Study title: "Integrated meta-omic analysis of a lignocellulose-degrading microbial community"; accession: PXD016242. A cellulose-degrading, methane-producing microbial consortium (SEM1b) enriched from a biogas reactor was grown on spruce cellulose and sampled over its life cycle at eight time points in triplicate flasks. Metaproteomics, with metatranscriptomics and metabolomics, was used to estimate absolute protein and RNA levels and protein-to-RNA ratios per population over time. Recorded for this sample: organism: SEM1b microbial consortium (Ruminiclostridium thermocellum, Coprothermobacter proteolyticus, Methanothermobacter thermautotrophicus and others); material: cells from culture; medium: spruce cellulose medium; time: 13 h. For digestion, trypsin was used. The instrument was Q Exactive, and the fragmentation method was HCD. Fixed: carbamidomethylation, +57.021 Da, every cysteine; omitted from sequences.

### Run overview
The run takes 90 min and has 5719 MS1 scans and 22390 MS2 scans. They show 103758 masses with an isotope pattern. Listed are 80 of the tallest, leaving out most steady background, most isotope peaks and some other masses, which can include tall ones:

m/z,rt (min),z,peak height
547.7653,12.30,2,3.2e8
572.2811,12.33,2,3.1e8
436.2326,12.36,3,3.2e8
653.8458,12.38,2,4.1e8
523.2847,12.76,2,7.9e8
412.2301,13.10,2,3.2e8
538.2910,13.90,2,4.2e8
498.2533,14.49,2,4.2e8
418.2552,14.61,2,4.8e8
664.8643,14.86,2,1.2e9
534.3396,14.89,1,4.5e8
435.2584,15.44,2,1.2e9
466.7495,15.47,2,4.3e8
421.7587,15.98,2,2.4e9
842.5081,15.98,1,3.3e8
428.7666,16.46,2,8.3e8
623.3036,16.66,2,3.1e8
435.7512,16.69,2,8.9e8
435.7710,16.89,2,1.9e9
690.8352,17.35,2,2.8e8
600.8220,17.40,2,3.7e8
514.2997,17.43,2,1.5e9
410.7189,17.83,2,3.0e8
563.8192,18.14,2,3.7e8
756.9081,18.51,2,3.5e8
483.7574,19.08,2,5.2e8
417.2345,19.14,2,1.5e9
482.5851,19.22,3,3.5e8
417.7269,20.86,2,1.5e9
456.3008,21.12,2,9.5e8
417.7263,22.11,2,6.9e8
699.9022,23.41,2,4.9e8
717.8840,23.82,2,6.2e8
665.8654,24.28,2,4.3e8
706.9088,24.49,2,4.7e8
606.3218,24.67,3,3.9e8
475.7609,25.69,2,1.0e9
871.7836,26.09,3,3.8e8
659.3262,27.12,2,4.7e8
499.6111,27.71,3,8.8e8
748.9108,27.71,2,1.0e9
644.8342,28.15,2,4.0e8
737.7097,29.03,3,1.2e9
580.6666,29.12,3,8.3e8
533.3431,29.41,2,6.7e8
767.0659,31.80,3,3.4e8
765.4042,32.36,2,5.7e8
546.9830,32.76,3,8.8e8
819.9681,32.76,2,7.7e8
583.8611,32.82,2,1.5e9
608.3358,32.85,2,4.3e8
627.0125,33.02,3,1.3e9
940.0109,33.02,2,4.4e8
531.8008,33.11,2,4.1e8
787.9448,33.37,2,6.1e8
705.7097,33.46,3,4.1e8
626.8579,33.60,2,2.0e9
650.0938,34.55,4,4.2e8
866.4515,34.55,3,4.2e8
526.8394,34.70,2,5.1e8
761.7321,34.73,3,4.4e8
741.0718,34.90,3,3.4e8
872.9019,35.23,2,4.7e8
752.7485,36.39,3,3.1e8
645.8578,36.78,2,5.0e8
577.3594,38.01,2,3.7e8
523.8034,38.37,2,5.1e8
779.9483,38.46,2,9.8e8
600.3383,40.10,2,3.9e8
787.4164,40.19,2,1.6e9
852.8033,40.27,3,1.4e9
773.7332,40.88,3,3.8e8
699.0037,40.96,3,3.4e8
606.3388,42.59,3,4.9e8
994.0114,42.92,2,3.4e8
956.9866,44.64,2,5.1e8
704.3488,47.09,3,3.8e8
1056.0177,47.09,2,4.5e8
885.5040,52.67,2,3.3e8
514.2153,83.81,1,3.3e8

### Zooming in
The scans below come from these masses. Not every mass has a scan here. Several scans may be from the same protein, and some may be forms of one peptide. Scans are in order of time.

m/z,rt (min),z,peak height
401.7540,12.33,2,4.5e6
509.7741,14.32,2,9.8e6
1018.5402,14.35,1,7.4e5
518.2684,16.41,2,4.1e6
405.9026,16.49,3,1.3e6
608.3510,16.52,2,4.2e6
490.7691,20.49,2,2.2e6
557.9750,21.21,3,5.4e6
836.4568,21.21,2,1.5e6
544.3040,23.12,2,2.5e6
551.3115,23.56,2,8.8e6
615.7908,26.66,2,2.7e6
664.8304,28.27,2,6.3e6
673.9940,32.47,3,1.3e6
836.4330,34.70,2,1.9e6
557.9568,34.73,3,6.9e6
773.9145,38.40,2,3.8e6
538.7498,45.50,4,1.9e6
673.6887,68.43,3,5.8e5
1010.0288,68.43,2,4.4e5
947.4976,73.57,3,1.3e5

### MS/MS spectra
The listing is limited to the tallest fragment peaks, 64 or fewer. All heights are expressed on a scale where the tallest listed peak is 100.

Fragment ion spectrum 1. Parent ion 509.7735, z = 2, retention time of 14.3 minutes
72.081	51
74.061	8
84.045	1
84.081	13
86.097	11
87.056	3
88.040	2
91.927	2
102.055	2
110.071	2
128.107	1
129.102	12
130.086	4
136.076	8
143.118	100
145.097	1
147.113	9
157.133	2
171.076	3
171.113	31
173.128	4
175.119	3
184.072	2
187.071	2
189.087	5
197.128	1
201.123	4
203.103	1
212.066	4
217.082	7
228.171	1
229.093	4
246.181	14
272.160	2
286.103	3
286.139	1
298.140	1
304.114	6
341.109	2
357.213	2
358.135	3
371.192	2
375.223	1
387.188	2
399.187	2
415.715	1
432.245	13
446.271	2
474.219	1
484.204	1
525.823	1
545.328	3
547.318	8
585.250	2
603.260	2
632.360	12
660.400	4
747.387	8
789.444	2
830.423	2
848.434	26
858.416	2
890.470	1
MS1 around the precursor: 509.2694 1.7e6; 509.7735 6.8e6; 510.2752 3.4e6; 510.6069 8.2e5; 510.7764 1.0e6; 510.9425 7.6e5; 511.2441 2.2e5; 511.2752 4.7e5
Rank 1: AVTDSIGEVK
Estimated confidence: 99%
Protein: Tryptophan--tRNA ligase (trpS, A0A1H3BCK3, Tepidimicrobium xylanilyticum)
Peaks accounted for: 72.081 is V immonium, 74.061 is T immonium, 84.045 is E-H2O immonium, 84.081 is K-NH3 immonium, 86.097 is L/I immonium, 88.040 is D immonium, 102.055 is E immonium, 129.102 is y1-H2O, 130.086 is y1-NH3, 143.118 is a2, 147.113 is y1, 171.113 is b2, 173.128 is int(VT-CO), 187.071 is int(GE), 189.087 is int(TD-CO), 201.123 is int(VT), 217.082 is int(TD), 228.171 is y2-H2O, 246.181 is y2, 272.160 is b3, 286.103 is int(TDS-H2O), 286.139 is int(GEV), 304.114 is int(TDS), 357.213 is y3-H2O, 375.223 is y3, 387.188 is b4, 415.715 is y8-H2O^2, 432.245 is y4, 474.219 is b5, 545.328 is y5, 632.360 is y6, 747.387 is y7, 830.423 is y8-H2O, 848.434 is y8

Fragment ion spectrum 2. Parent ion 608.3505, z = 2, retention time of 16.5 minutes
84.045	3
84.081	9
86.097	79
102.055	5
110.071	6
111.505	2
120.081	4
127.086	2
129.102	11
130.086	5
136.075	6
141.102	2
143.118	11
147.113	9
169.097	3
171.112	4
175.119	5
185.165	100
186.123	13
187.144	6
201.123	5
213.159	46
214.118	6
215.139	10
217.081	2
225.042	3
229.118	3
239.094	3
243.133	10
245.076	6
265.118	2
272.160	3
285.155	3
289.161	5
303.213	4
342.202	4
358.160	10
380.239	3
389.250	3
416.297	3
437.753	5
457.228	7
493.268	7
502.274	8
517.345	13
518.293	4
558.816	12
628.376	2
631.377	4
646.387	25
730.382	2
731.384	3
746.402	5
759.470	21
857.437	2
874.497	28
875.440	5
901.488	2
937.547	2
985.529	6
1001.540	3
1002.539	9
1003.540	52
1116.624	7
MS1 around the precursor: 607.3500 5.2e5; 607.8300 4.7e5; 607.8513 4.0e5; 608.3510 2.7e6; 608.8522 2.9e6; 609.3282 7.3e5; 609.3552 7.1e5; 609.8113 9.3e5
Rank 1: VLEDIETLRK
Estimated confidence: 99%
Protein: Cell shape-determining protein MreB (mreB, A3DBK0, Acetivibrio thermocellus)
Peaks accounted for: 84.045 is E-H2O immonium, 84.081 is K-NH3 immonium, 86.097 is L/I immonium, 102.055 is E immonium, 129.102 is y1-H2O, 130.086 is y1-NH3, 147.113 is y1, 185.165 is a2, 187.144 is int(TL-CO), 201.123 is int(DI-CO), 213.159 is b2, 215.139 is int(TL), 217.081 is int(ED-CO), 229.118 is int(DI), 243.133 is int(LE), 245.076 is int(ED), 303.213 is y2, 342.202 is b3, 358.160 is int(LED), 380.239 is y6^2, 416.297 is y3, 437.753 is y7^2, 457.228 is b4, 493.268 is y8-H2O^2, 502.274 is y8^2, 517.345 is y4, 558.816 is y9^2, 628.376 is y5-H2O, 646.387 is y5, 759.470 is y6, 874.497 is y7, 985.529 is y8-H2O, 1003.540 is y8, 1116.624 is y9

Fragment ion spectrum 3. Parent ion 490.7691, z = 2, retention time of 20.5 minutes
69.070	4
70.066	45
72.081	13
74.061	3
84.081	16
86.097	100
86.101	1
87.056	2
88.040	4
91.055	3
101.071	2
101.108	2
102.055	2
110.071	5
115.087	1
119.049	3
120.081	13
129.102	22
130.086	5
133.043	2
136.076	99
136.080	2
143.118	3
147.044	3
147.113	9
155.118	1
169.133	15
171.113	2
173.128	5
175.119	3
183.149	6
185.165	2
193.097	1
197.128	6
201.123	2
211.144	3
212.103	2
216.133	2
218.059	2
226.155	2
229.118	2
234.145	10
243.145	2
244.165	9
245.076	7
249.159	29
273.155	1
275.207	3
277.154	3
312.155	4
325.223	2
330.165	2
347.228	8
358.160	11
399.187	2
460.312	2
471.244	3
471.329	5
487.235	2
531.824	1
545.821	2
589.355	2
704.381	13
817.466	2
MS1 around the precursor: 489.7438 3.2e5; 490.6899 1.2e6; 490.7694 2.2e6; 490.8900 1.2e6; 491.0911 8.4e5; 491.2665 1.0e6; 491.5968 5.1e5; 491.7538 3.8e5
Rank 1: YIDEILSK
Estimated confidence: 99%
Protein: tRNA dimethylallyltransferase (miaA, A3DDI1, Acetivibrio thermocellus)
Peaks accounted for: 84.081 is K-NH3 immonium, 86.097 is L/I immonium, 88.040 is D immonium, 101.108 is K immonium, 102.055 is E immonium, 129.102 is y1-H2O, 130.086 is y1-NH3, 136.076 is Y immonium, 147.113 is y1, 173.128 is int(LS-CO), 201.123 is int(LS), 216.133 is y2-H2O, 229.118 is int(ID), 234.145 is y2, 245.076 is int(DE), 249.159 is a2, 277.154 is b2, 347.228 is y3, 358.160 is int(IDE), 460.312 is y4, 471.244 is int(IDEI), 589.355 is y5, 704.381 is y6, 817.466 is y7

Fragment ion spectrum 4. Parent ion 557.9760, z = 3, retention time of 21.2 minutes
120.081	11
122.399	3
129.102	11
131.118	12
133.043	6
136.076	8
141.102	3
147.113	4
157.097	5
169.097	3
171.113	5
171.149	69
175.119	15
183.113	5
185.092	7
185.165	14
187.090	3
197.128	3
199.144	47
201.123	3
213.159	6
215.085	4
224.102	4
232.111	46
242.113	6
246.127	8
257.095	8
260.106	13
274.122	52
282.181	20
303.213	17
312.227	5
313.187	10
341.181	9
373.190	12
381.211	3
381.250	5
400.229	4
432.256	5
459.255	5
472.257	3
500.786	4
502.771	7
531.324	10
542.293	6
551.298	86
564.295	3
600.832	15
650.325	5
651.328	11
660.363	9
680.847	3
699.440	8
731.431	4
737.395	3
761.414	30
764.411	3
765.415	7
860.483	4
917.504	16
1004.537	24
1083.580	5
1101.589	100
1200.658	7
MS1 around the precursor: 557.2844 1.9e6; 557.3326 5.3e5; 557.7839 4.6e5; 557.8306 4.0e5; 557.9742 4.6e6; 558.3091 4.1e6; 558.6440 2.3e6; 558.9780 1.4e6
Rank 1: VVICVPSGVTEVEKR
Estimated confidence: 90%
Could also be: IVVCVPSGVTEVEKR - 5%
The fragments do not clearly separate these candidates.
Protein: Cell shape-determining protein MreB (mreB, A3DBK0, Acetivibrio thermocellus)
Peaks accounted for, taking the likeliest candidate: 129.102 is int(GV-CO), 133.043 is C(cam) immonium, 157.097 is int(GV), 171.149 is a2, 175.119 is y1, 183.113 is int(VT-H2O), 185.092 is int(PS), 185.165 is int(VI-CO), 197.128 is int(VP), 199.144 is b2, 201.123 is int(VT), 213.159 is int(VI), 224.102 is int(PSG-H2O), 232.111 is int(CV-CO), 242.113 is int(PSG), 246.127 is int(IC-CO), 260.106 is int(CV), 274.122 is int(IC), 303.213 is y2, 312.227 is b3, 341.181 is int(VPSG), 373.190 is int(VIC), 381.211 is y6^2, 432.256 is y3, 459.255 is y8^2, 472.257 is b4, 502.771 is y9^2, 531.324 is y4, 542.293 is y10-H2O^2, 551.298 is y10^2, 600.832 is y11^2, 660.363 is y5, 680.847 is y12^2, 737.395 is y13^2, 761.414 is y6, 860.483 is y7, 917.504 is y8, 1004.537 is y9, 1083.580 is y10-H2O, 1101.589 is y10, 1200.658 is y11

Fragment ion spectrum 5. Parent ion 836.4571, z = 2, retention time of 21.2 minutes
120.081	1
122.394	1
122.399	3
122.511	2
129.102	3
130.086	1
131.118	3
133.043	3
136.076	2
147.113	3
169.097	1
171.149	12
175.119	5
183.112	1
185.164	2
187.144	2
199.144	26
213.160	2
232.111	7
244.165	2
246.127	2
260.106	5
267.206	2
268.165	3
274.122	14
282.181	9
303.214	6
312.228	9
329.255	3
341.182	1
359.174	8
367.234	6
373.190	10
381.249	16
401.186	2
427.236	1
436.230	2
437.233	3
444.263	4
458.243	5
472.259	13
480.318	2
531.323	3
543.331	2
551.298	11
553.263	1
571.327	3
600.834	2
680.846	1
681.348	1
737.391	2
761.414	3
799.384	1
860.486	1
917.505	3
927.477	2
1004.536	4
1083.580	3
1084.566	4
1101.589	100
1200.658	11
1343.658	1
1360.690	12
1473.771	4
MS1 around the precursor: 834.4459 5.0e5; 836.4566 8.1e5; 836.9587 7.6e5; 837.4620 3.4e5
The same neutral mass as scan 4, at another charge and at about the same time. Recurring here: scan 4's y8, y9, y10, y10^2, y11, y11^2, y12^2 and y13^2.
Rank 1: VVICVPSGVTEVEKR
Estimated confidence: 99%
Protein: Cell shape-determining protein MreB (mreB, A3DBK0, Acetivibrio thermocellus)
Peaks accounted for: 133.043 is C(cam) immonium, 171.149 is a2, 175.119 is y1, 185.164 is int(VI-CO), 199.144 is b2, 213.160 is int(VI), 232.111 is int(CV-CO), 246.127 is int(IC-CO), 260.106 is int(CV), 274.122 is int(IC), 303.214 is y2, 312.228 is b3, 341.182 is int(VPSG), 373.190 is int(VIC), 444.263 is a4, 472.259 is b4, 531.323 is y4, 543.331 is a5, 551.298 is y10^2, 571.327 is b5, 600.834 is y11^2, 680.846 is y12^2, 681.348 is y12^2 M+1, 737.391 is y13^2, 761.414 is y6, 860.486 is y7, 917.505 is y8, 1004.536 is y9, 1083.580 is y10-H2O, 1084.566 is y10-NH3, 1101.589 is y10, 1200.658 is y11, 1343.658 is y12-NH3, 1360.690 is y12, 1473.771 is y13

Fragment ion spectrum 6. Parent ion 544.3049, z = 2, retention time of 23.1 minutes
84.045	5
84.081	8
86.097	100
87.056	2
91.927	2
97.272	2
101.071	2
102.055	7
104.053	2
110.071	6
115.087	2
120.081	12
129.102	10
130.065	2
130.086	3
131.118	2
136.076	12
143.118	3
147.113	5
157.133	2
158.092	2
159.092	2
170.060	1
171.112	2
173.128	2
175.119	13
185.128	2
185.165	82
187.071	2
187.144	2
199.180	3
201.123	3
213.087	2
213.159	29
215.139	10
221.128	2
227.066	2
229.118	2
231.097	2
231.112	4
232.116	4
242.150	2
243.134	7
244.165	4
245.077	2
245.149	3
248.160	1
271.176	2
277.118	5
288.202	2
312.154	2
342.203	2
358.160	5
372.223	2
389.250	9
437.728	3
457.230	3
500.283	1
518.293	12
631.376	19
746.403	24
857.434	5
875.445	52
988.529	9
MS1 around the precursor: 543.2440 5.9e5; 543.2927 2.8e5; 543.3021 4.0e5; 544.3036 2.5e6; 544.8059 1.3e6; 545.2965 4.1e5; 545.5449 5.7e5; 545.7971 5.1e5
Against scan 2, this peptide measures about 128.09 Da lighter. Shared peaks include that scan's b2, b3 and b4. Shifted by that mass: scan 2's y2 to 175.119 (y1 here), y3 to 288.202 (y2 here), y4 to 389.250 (y3 here), y5 to 518.293 (y4 here), y6 to 631.376 (y5 here).
Rank 1: VLEDIETLR
Estimated confidence: 99%
Protein: Cell shape-determining protein MreB (mreB, A3DBK0, Acetivibrio thermocellus)
Peaks accounted for: 84.045 is E-H2O immonium, 86.097 is L/I immonium, 102.055 is E immonium, 158.092 is y1-NH3, 175.119 is y1, 185.165 is a2, 187.144 is int(TL-CO), 201.123 is int(DI-CO), 213.087 is int(ET-H2O), 213.159 is b2, 215.139 is int(TL), 227.066 is int(ED-H2O), 229.118 is int(DI), 231.097 is int(ET), 243.134 is int(LE), 245.077 is int(ED), 271.176 is y2-NH3, 288.202 is y2, 342.203 is b3, 358.160 is int(LED), 372.223 is y3-NH3, 389.250 is y3, 457.230 is b4, 500.283 is y4-H2O, 518.293 is y4, 631.376 is y5, 746.403 is y6, 857.434 is y7-H2O, 875.445 is y7, 988.529 is y8

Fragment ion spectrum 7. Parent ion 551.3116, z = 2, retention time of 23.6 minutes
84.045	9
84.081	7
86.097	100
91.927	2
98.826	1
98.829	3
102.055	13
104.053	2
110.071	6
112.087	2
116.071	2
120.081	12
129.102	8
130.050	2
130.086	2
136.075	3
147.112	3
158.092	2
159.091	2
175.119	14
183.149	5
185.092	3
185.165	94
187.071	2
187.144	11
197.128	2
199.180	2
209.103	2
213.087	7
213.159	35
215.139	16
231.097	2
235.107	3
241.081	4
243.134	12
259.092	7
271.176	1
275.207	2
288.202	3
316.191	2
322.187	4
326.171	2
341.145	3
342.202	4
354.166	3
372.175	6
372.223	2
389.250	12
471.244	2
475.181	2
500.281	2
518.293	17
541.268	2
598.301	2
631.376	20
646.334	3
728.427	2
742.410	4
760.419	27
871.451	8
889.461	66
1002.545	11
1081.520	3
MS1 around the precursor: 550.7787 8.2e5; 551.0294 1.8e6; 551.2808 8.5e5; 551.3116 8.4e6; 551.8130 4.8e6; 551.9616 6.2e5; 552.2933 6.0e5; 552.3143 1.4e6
Rank 1: no peptide assigned

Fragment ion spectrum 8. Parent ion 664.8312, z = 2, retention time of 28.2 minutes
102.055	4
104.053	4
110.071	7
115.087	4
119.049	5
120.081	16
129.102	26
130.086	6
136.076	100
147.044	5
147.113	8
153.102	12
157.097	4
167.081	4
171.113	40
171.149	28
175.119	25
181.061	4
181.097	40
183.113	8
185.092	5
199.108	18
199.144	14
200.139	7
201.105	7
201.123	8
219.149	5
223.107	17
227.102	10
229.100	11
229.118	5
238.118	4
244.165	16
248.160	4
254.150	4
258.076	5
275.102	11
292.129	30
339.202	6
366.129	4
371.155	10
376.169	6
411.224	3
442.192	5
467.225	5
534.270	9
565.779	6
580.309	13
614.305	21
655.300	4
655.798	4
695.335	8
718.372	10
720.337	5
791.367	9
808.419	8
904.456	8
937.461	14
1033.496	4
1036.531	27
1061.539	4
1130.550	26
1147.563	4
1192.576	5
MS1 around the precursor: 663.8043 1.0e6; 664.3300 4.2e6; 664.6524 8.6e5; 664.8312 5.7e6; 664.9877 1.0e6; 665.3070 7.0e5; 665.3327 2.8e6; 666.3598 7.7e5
Rank 1: TPPELAADIMDR
Estimated confidence: 99%
Protein: Cell shape-determining protein MreB (mreB, A3DBK0, Acetivibrio thermocellus)
Peaks accounted for: 102.055 is E immonium, 104.053 is M immonium, 171.113 is a2, 175.119 is y1, 181.097 is b2-H2O, 199.108 is b2, 411.224 is int(PELA), 534.270 is y4, 565.779 is y10^2, 614.305 is y11^2, 720.337 is y6, 791.367 is y7, 904.456 is y8, 1033.496 is y9, 1130.550 is y10

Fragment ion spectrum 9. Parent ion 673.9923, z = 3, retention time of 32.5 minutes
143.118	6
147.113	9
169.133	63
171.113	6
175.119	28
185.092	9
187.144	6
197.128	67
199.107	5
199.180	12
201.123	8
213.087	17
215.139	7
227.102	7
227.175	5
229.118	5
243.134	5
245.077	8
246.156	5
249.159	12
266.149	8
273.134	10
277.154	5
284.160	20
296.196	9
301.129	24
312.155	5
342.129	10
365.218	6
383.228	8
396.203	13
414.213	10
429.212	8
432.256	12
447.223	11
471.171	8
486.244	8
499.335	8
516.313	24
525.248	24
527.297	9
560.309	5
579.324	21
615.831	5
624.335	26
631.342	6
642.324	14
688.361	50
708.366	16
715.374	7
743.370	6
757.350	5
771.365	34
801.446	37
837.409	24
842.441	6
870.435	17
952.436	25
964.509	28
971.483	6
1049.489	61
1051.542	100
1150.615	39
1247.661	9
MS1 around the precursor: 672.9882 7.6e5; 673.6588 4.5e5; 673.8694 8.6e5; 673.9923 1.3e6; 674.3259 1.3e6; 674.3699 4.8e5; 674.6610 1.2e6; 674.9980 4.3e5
Rank 1: HYLIDEVTPDEEFSVAR
Estimated confidence: 99%
Protein: tRNA dimethylallyltransferase (miaA, A3DDI1, Acetivibrio thermocellus)
Peaks accounted for: 175.119 is y1, 246.156 is y2, 273.134 is a2, 301.129 is b2, 342.129 is int(PDE), 396.203 is b3-H2O, 414.213 is b3, 432.256 is y4, 471.171 is int(PDEE), 486.244 is b8^2, 525.248 is y9^2, 527.297 is b4, 579.324 is y5, 642.324 is b5, 708.366 is y6, 743.370 is a6, 771.365 is b6, 837.409 is y7, 842.441 is a7, 870.435 is b7, 952.436 is y8, 971.483 is b8, 1049.489 is y9
Probably mixed in: VPVSYIGDLVER (2+, m/z 673.87): 197.128 is b2, 296.196 is b3, 383.228 is b4, 516.313 is y4, 631.342 is y5, 688.361 is y6, 801.446 is y7, 964.509 is y8, 1051.542 is y9, 1150.615 is y10, 1247.661 is y11

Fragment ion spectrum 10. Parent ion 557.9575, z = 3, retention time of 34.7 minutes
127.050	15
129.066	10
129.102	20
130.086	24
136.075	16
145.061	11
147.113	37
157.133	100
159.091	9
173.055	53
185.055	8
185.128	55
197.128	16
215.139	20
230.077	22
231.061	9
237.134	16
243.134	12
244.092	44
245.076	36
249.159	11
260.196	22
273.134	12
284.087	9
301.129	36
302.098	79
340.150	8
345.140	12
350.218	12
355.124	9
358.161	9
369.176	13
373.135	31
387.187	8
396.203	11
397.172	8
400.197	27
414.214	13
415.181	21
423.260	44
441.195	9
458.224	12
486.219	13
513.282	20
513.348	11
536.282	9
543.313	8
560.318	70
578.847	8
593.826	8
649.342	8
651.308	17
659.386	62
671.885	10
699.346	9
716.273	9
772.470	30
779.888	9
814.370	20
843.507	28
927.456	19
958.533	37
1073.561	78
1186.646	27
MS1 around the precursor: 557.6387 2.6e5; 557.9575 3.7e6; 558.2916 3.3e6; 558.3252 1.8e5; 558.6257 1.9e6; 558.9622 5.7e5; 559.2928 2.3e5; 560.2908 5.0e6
Rank 1: IAGDELDDAIVHYIK
Estimated confidence: 99%
Protein: Cell shape-determining protein MreB (mreB, A3DBK0, Acetivibrio thermocellus)
Peaks accounted for: 129.066 is int(AG), 129.102 is y1-H2O, 130.086 is y1-NH3, 136.075 is Y immonium, 145.061 is int(GD-CO), 147.113 is y1, 157.133 is a2, 173.055 is int(GD), 185.128 is b2, 215.139 is int(EL-CO), 231.061 is int(DD), 237.134 is int(VH), 243.134 is int(EL), 244.092 is int(AGD), 245.076 is int(DE), 260.196 is y2, 273.134 is int(HY-CO), 284.087 is int(GDE-H2O), 301.129 is int(HY), 302.098 is int(GDE), 340.150 is int(DEL-H2O), 350.218 is int(IVH), 358.161 is int(DEL), 373.135 is int(AGDE), 400.197 is int(VHY), 414.214 is int(HYI), 415.181 is int(GDEL), 423.260 is y3, 458.224 is a5, 486.219 is b5, 513.282 is int(IVHY), 560.318 is y4, 593.826 is y10^2, 649.342 is y11-H2O^2, 659.386 is y5, 772.470 is y6, 779.888 is y14^2, 843.507 is y7, 958.533 is y8, 1073.561 is y9, 1186.646 is y10

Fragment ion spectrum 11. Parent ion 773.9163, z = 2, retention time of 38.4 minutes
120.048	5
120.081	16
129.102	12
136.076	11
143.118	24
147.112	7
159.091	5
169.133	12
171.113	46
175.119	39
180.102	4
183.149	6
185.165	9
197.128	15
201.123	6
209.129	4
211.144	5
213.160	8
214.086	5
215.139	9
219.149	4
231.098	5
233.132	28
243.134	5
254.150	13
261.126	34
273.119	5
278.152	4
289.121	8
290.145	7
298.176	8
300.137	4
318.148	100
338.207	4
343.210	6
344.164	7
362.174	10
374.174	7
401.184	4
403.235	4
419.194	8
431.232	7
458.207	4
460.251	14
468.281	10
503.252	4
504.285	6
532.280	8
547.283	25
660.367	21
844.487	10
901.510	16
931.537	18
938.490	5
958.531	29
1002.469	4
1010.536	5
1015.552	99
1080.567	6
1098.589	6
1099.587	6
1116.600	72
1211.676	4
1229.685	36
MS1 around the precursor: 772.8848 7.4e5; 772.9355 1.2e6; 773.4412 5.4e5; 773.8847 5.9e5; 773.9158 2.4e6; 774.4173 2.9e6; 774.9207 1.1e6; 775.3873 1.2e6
Rank 1: GIM(+15.99)LTGGGALLSGLDR
Estimated confidence: 99%
Protein: Cell shape-determining protein MreB (mreB, A3DBK0, Acetivibrio thermocellus)
Peaks accounted for: 143.118 is a2, 171.113 is b2, 175.119 is y1, 197.128 is int(LT-H2O), 201.123 is int(LS), 215.139 is int(LT), 233.132 is int(IM(+15.99)-CO), 254.150 is b3-CH4SO, 261.126 is int(IM(+15.99)), 273.119 is y2-NH3, 290.145 is y2, 300.137 is b3-H2O, 318.148 is b3, 344.164 is int(M(+15.99)LT-H2O), 362.174 is int(M(+15.99)LT), 403.235 is a4, 419.194 is int(M(+15.99)LTG), 431.232 is b4, 460.251 is y4, 468.281 is b5-CH4SO, 504.285 is a5, 532.280 is b5, 547.283 is y5, 660.367 is y6, 844.487 is y8, 901.510 is y9, 958.531 is y10, 1015.552 is y11, 1098.589 is y12-H2O, 1099.587 is y12-H2O M+1, 1116.600 is y12, 1211.676 is y13-H2O, 1229.685 is y13

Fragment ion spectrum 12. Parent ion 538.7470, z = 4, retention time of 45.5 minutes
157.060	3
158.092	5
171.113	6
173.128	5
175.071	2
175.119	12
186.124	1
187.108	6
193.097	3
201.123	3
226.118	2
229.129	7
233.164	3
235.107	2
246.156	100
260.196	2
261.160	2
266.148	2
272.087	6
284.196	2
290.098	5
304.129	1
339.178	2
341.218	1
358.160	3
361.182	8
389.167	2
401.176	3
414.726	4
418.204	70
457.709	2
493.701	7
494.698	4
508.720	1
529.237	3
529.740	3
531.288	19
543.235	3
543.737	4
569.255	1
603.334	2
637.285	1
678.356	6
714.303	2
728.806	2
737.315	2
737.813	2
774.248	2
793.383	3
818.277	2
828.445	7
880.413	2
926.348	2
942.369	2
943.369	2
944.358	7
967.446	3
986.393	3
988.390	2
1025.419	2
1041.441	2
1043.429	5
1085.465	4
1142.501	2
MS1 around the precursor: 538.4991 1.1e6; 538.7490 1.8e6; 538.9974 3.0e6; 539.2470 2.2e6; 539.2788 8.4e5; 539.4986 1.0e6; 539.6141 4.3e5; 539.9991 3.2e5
Rank 1: none found

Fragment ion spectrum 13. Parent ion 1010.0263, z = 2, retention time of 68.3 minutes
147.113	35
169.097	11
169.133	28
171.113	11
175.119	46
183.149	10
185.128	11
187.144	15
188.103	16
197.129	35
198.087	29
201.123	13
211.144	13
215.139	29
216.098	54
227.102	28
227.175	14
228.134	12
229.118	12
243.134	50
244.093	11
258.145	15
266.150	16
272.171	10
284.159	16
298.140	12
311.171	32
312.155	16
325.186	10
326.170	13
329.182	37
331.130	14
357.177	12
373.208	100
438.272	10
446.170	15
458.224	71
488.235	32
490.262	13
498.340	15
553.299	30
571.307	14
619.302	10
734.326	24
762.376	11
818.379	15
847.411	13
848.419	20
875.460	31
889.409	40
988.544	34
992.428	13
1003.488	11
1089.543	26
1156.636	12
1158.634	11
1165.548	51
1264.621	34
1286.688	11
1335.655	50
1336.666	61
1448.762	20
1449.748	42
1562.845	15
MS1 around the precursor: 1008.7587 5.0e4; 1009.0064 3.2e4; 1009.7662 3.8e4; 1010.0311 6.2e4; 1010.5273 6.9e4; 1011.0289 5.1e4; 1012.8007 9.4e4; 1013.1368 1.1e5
Rank 1: NTLELVAIYLACGLDPEK
Estimated confidence: 50%
Could also be: NTLEVLAIYLACGLDPEK - 20%
Two adjacent residues could be the other way round.
Peaks accounted for, taking the likeliest candidate: 147.113 is y1, 188.103 is a2, 198.087 is b2-H2O, 216.098 is b2, 258.145 is y2-H2O, 311.171 is b3-H2O, 312.155 is b3-NH3, 326.170 is int(LDP), 329.182 is b3, 373.208 is y3, 446.170 is int(CGLD), 458.224 is b4, 488.235 is y4, 553.299 is b5-H2O, 571.307 is b5, 889.409 is y8, 1165.548 is y10

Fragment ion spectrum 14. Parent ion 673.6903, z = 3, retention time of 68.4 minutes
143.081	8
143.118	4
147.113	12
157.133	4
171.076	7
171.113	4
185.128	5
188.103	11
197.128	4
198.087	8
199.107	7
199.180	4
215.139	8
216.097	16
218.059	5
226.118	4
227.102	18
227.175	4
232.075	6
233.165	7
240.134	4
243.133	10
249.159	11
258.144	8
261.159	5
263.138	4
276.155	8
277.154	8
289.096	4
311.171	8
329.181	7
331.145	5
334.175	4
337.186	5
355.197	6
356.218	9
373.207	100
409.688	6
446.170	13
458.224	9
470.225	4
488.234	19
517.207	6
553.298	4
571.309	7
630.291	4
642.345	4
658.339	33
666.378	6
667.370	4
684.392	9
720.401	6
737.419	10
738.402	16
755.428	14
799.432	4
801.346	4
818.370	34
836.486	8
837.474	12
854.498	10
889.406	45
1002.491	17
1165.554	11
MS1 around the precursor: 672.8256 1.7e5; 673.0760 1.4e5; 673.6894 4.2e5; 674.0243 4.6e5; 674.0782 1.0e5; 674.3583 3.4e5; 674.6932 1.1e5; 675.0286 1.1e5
Rank 1: NTLEVLAIYLACGLDPEK
Estimated confidence: 95%
Protein: Tryptophan--tRNA ligase (trpS, A0A1H3BCK3, Tepidimicrobium xylanilyticum)
Peaks accounted for: 143.118 is int(GL-CO), 147.113 is y1, 157.133 is int(LA-CO), 171.113 is int(GL), 185.128 is int(LA), 188.103 is a2, 197.128 is int(TL-H2O), 198.087 is b2-H2O, 199.107 is int(PE-CO), 215.139 is int(TL), 216.097 is b2, 218.059 is int(CG), 227.102 is int(PE), 232.075 is int(AC), 243.133 is int(LE), 249.159 is int(IY-CO), 258.144 is y2-H2O, 276.155 is y2, 277.154 is int(IY), 289.096 is int(ACG), 311.171 is b3-H2O, 329.181 is b3, 331.145 is int(CGL), 355.197 is y3-H2O, 373.207 is y3, 409.688 is y7^2, 446.170 is int(CGLD), 458.224 is b4, 470.225 is y4-H2O, 488.234 is y4, 658.339 is y6, 801.346 is y7-NH3, 818.370 is y7, 836.486 is b8-H2O, 837.474 is b8-NH3, 854.498 is b8, 889.406 is y8, 1002.491 is y9, 1165.554 is y10

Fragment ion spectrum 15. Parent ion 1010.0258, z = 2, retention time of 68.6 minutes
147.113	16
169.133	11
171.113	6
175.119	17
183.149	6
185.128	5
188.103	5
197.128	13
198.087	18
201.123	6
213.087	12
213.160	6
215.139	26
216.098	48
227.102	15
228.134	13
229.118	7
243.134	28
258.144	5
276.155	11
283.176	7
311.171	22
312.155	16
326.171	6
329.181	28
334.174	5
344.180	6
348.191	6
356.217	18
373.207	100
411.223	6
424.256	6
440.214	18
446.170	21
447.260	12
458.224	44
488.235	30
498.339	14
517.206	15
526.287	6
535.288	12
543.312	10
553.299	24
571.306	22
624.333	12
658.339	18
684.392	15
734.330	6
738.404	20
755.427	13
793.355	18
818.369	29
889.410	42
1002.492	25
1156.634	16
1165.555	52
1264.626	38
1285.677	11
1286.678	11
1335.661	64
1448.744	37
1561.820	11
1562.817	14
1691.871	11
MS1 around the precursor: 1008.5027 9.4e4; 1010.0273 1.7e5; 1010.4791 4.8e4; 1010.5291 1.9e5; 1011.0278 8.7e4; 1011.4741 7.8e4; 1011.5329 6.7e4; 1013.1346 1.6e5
Rank 1: NTLELVAIYLACGLDPEK
Estimated confidence: 75%
Peaks accounted for: 147.113 is y1, 171.113 is int(VA), 185.128 is int(AI), 188.103 is a2, 197.128 is int(TL-H2O), 198.087 is b2-H2O, 201.123 is int(LD-CO), 213.087 is int(DP), 213.160 is int(LV), 215.139 is int(TL), 216.098 is b2, 227.102 is int(PE), 229.118 is int(LD), 243.134 is int(LE), 258.144 is y2-H2O, 276.155 is y2, 311.171 is b3-H2O, 312.155 is b3-NH3, 326.171 is int(LDP), 329.181 is b3, 344.180 is int(TLE), 348.191 is int(AIY), 356.217 is int(LEL), 373.207 is y3, 440.214 is b4-H2O, 446.170 is int(CGLD), 447.260 is int(VAIY), 458.224 is b4, 488.235 is y4, 543.312 is a5, 553.299 is b5-H2O, 571.306 is b5, 658.339 is y6, 818.369 is y7, 889.410 is y8, 1002.492 is y9, 1165.555 is y10, 1448.744 is y13, 1561.820 is y14, 1562.817 is y14 M+1

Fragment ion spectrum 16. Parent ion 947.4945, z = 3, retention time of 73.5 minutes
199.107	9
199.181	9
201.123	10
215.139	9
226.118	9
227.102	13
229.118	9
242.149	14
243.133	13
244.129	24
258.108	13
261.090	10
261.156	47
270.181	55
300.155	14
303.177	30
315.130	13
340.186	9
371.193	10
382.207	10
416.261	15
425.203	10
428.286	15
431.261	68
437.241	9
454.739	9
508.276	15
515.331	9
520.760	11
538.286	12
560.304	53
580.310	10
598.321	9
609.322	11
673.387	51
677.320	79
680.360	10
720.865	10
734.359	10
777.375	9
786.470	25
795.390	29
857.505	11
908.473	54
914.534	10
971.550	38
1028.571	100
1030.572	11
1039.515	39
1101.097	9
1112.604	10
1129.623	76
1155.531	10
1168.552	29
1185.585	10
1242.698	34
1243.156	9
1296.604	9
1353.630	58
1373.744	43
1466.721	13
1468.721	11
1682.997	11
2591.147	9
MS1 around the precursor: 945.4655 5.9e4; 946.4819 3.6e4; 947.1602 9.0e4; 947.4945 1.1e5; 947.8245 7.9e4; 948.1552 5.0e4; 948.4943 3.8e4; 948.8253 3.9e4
Rank 1: TPPELAADIMDRGIMLTGGGALLSGLDR
Estimated confidence: 60%
Protein: Cell shape-determining protein MreB (mreB, A3DBK0, Acetivibrio thermocellus), if the peptide is right
Peaks accounted for: 199.107 is b2, 425.203 is b4, 508.276 is y11^2, 538.286 is b5, 609.322 is b6, 680.360 is b7, 777.375 is b8-H2O, 795.390 is b8, 908.473 is b9, 1039.515 is b10

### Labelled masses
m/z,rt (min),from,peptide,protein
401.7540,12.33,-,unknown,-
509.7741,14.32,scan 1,AVTDSIGEVK,trpS
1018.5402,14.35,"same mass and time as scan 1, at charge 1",AVTDSIGEVK,trpS
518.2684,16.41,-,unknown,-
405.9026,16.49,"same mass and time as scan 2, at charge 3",VLEDIETLRK,mreB
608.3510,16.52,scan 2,VLEDIETLRK,mreB
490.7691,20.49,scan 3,YIDEILSK,miaA
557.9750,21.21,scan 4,VVICVPSGVTEVEKR,mreB
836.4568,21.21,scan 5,VVICVPSGVTEVEKR,mreB
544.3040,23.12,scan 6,VLEDIETLR,mreB
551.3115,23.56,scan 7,unknown,-
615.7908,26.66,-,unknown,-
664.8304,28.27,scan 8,TPPELAADIMDR,mreB
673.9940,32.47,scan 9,HYLIDEVTPDEEFSVAR,miaA
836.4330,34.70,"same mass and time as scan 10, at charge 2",IAGDELDDAIVHYIK,mreB
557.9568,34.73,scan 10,IAGDELDDAIVHYIK,mreB
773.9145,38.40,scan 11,GIM(+15.99)LTGGGALLSGLDR,mreB
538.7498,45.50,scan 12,unknown,-
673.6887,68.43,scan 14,NTLEVLAIYLACGLDPEK,trpS
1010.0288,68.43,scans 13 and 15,NTLELVAIYLACGLDPEK (uncertain),-
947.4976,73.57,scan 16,TPPELAADIMDRGIMLTGGGALLSGLDR (uncertain),"mreB, if the peptide is right"

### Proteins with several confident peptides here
- Scans 1 and 14: 2 peptides of Tryptophan--tRNA ligase (trpS, A0A1H3BCK3, Tepidimicrobium xylanilyticum). These scans cover residues 59-76 and 223-232 of its 328 residues.
- Scans 2, 4, 5, 6, 8, 10 and 11: 6 peptides of Cell shape-determining protein MreB (mreB, A3DBK0, Acetivibrio thermocellus). These scans cover residues 100-114, 179-193, 268-295 and 322-331 of its 340 residues. Scan 16 may belong here too.
- Scans 3 and 9: 2 peptides of tRNA dimethylallyltransferase (miaA, A3DDI1, Acetivibrio thermocellus). These scans cover residues 59-75 and 83-90 of its 313 residues.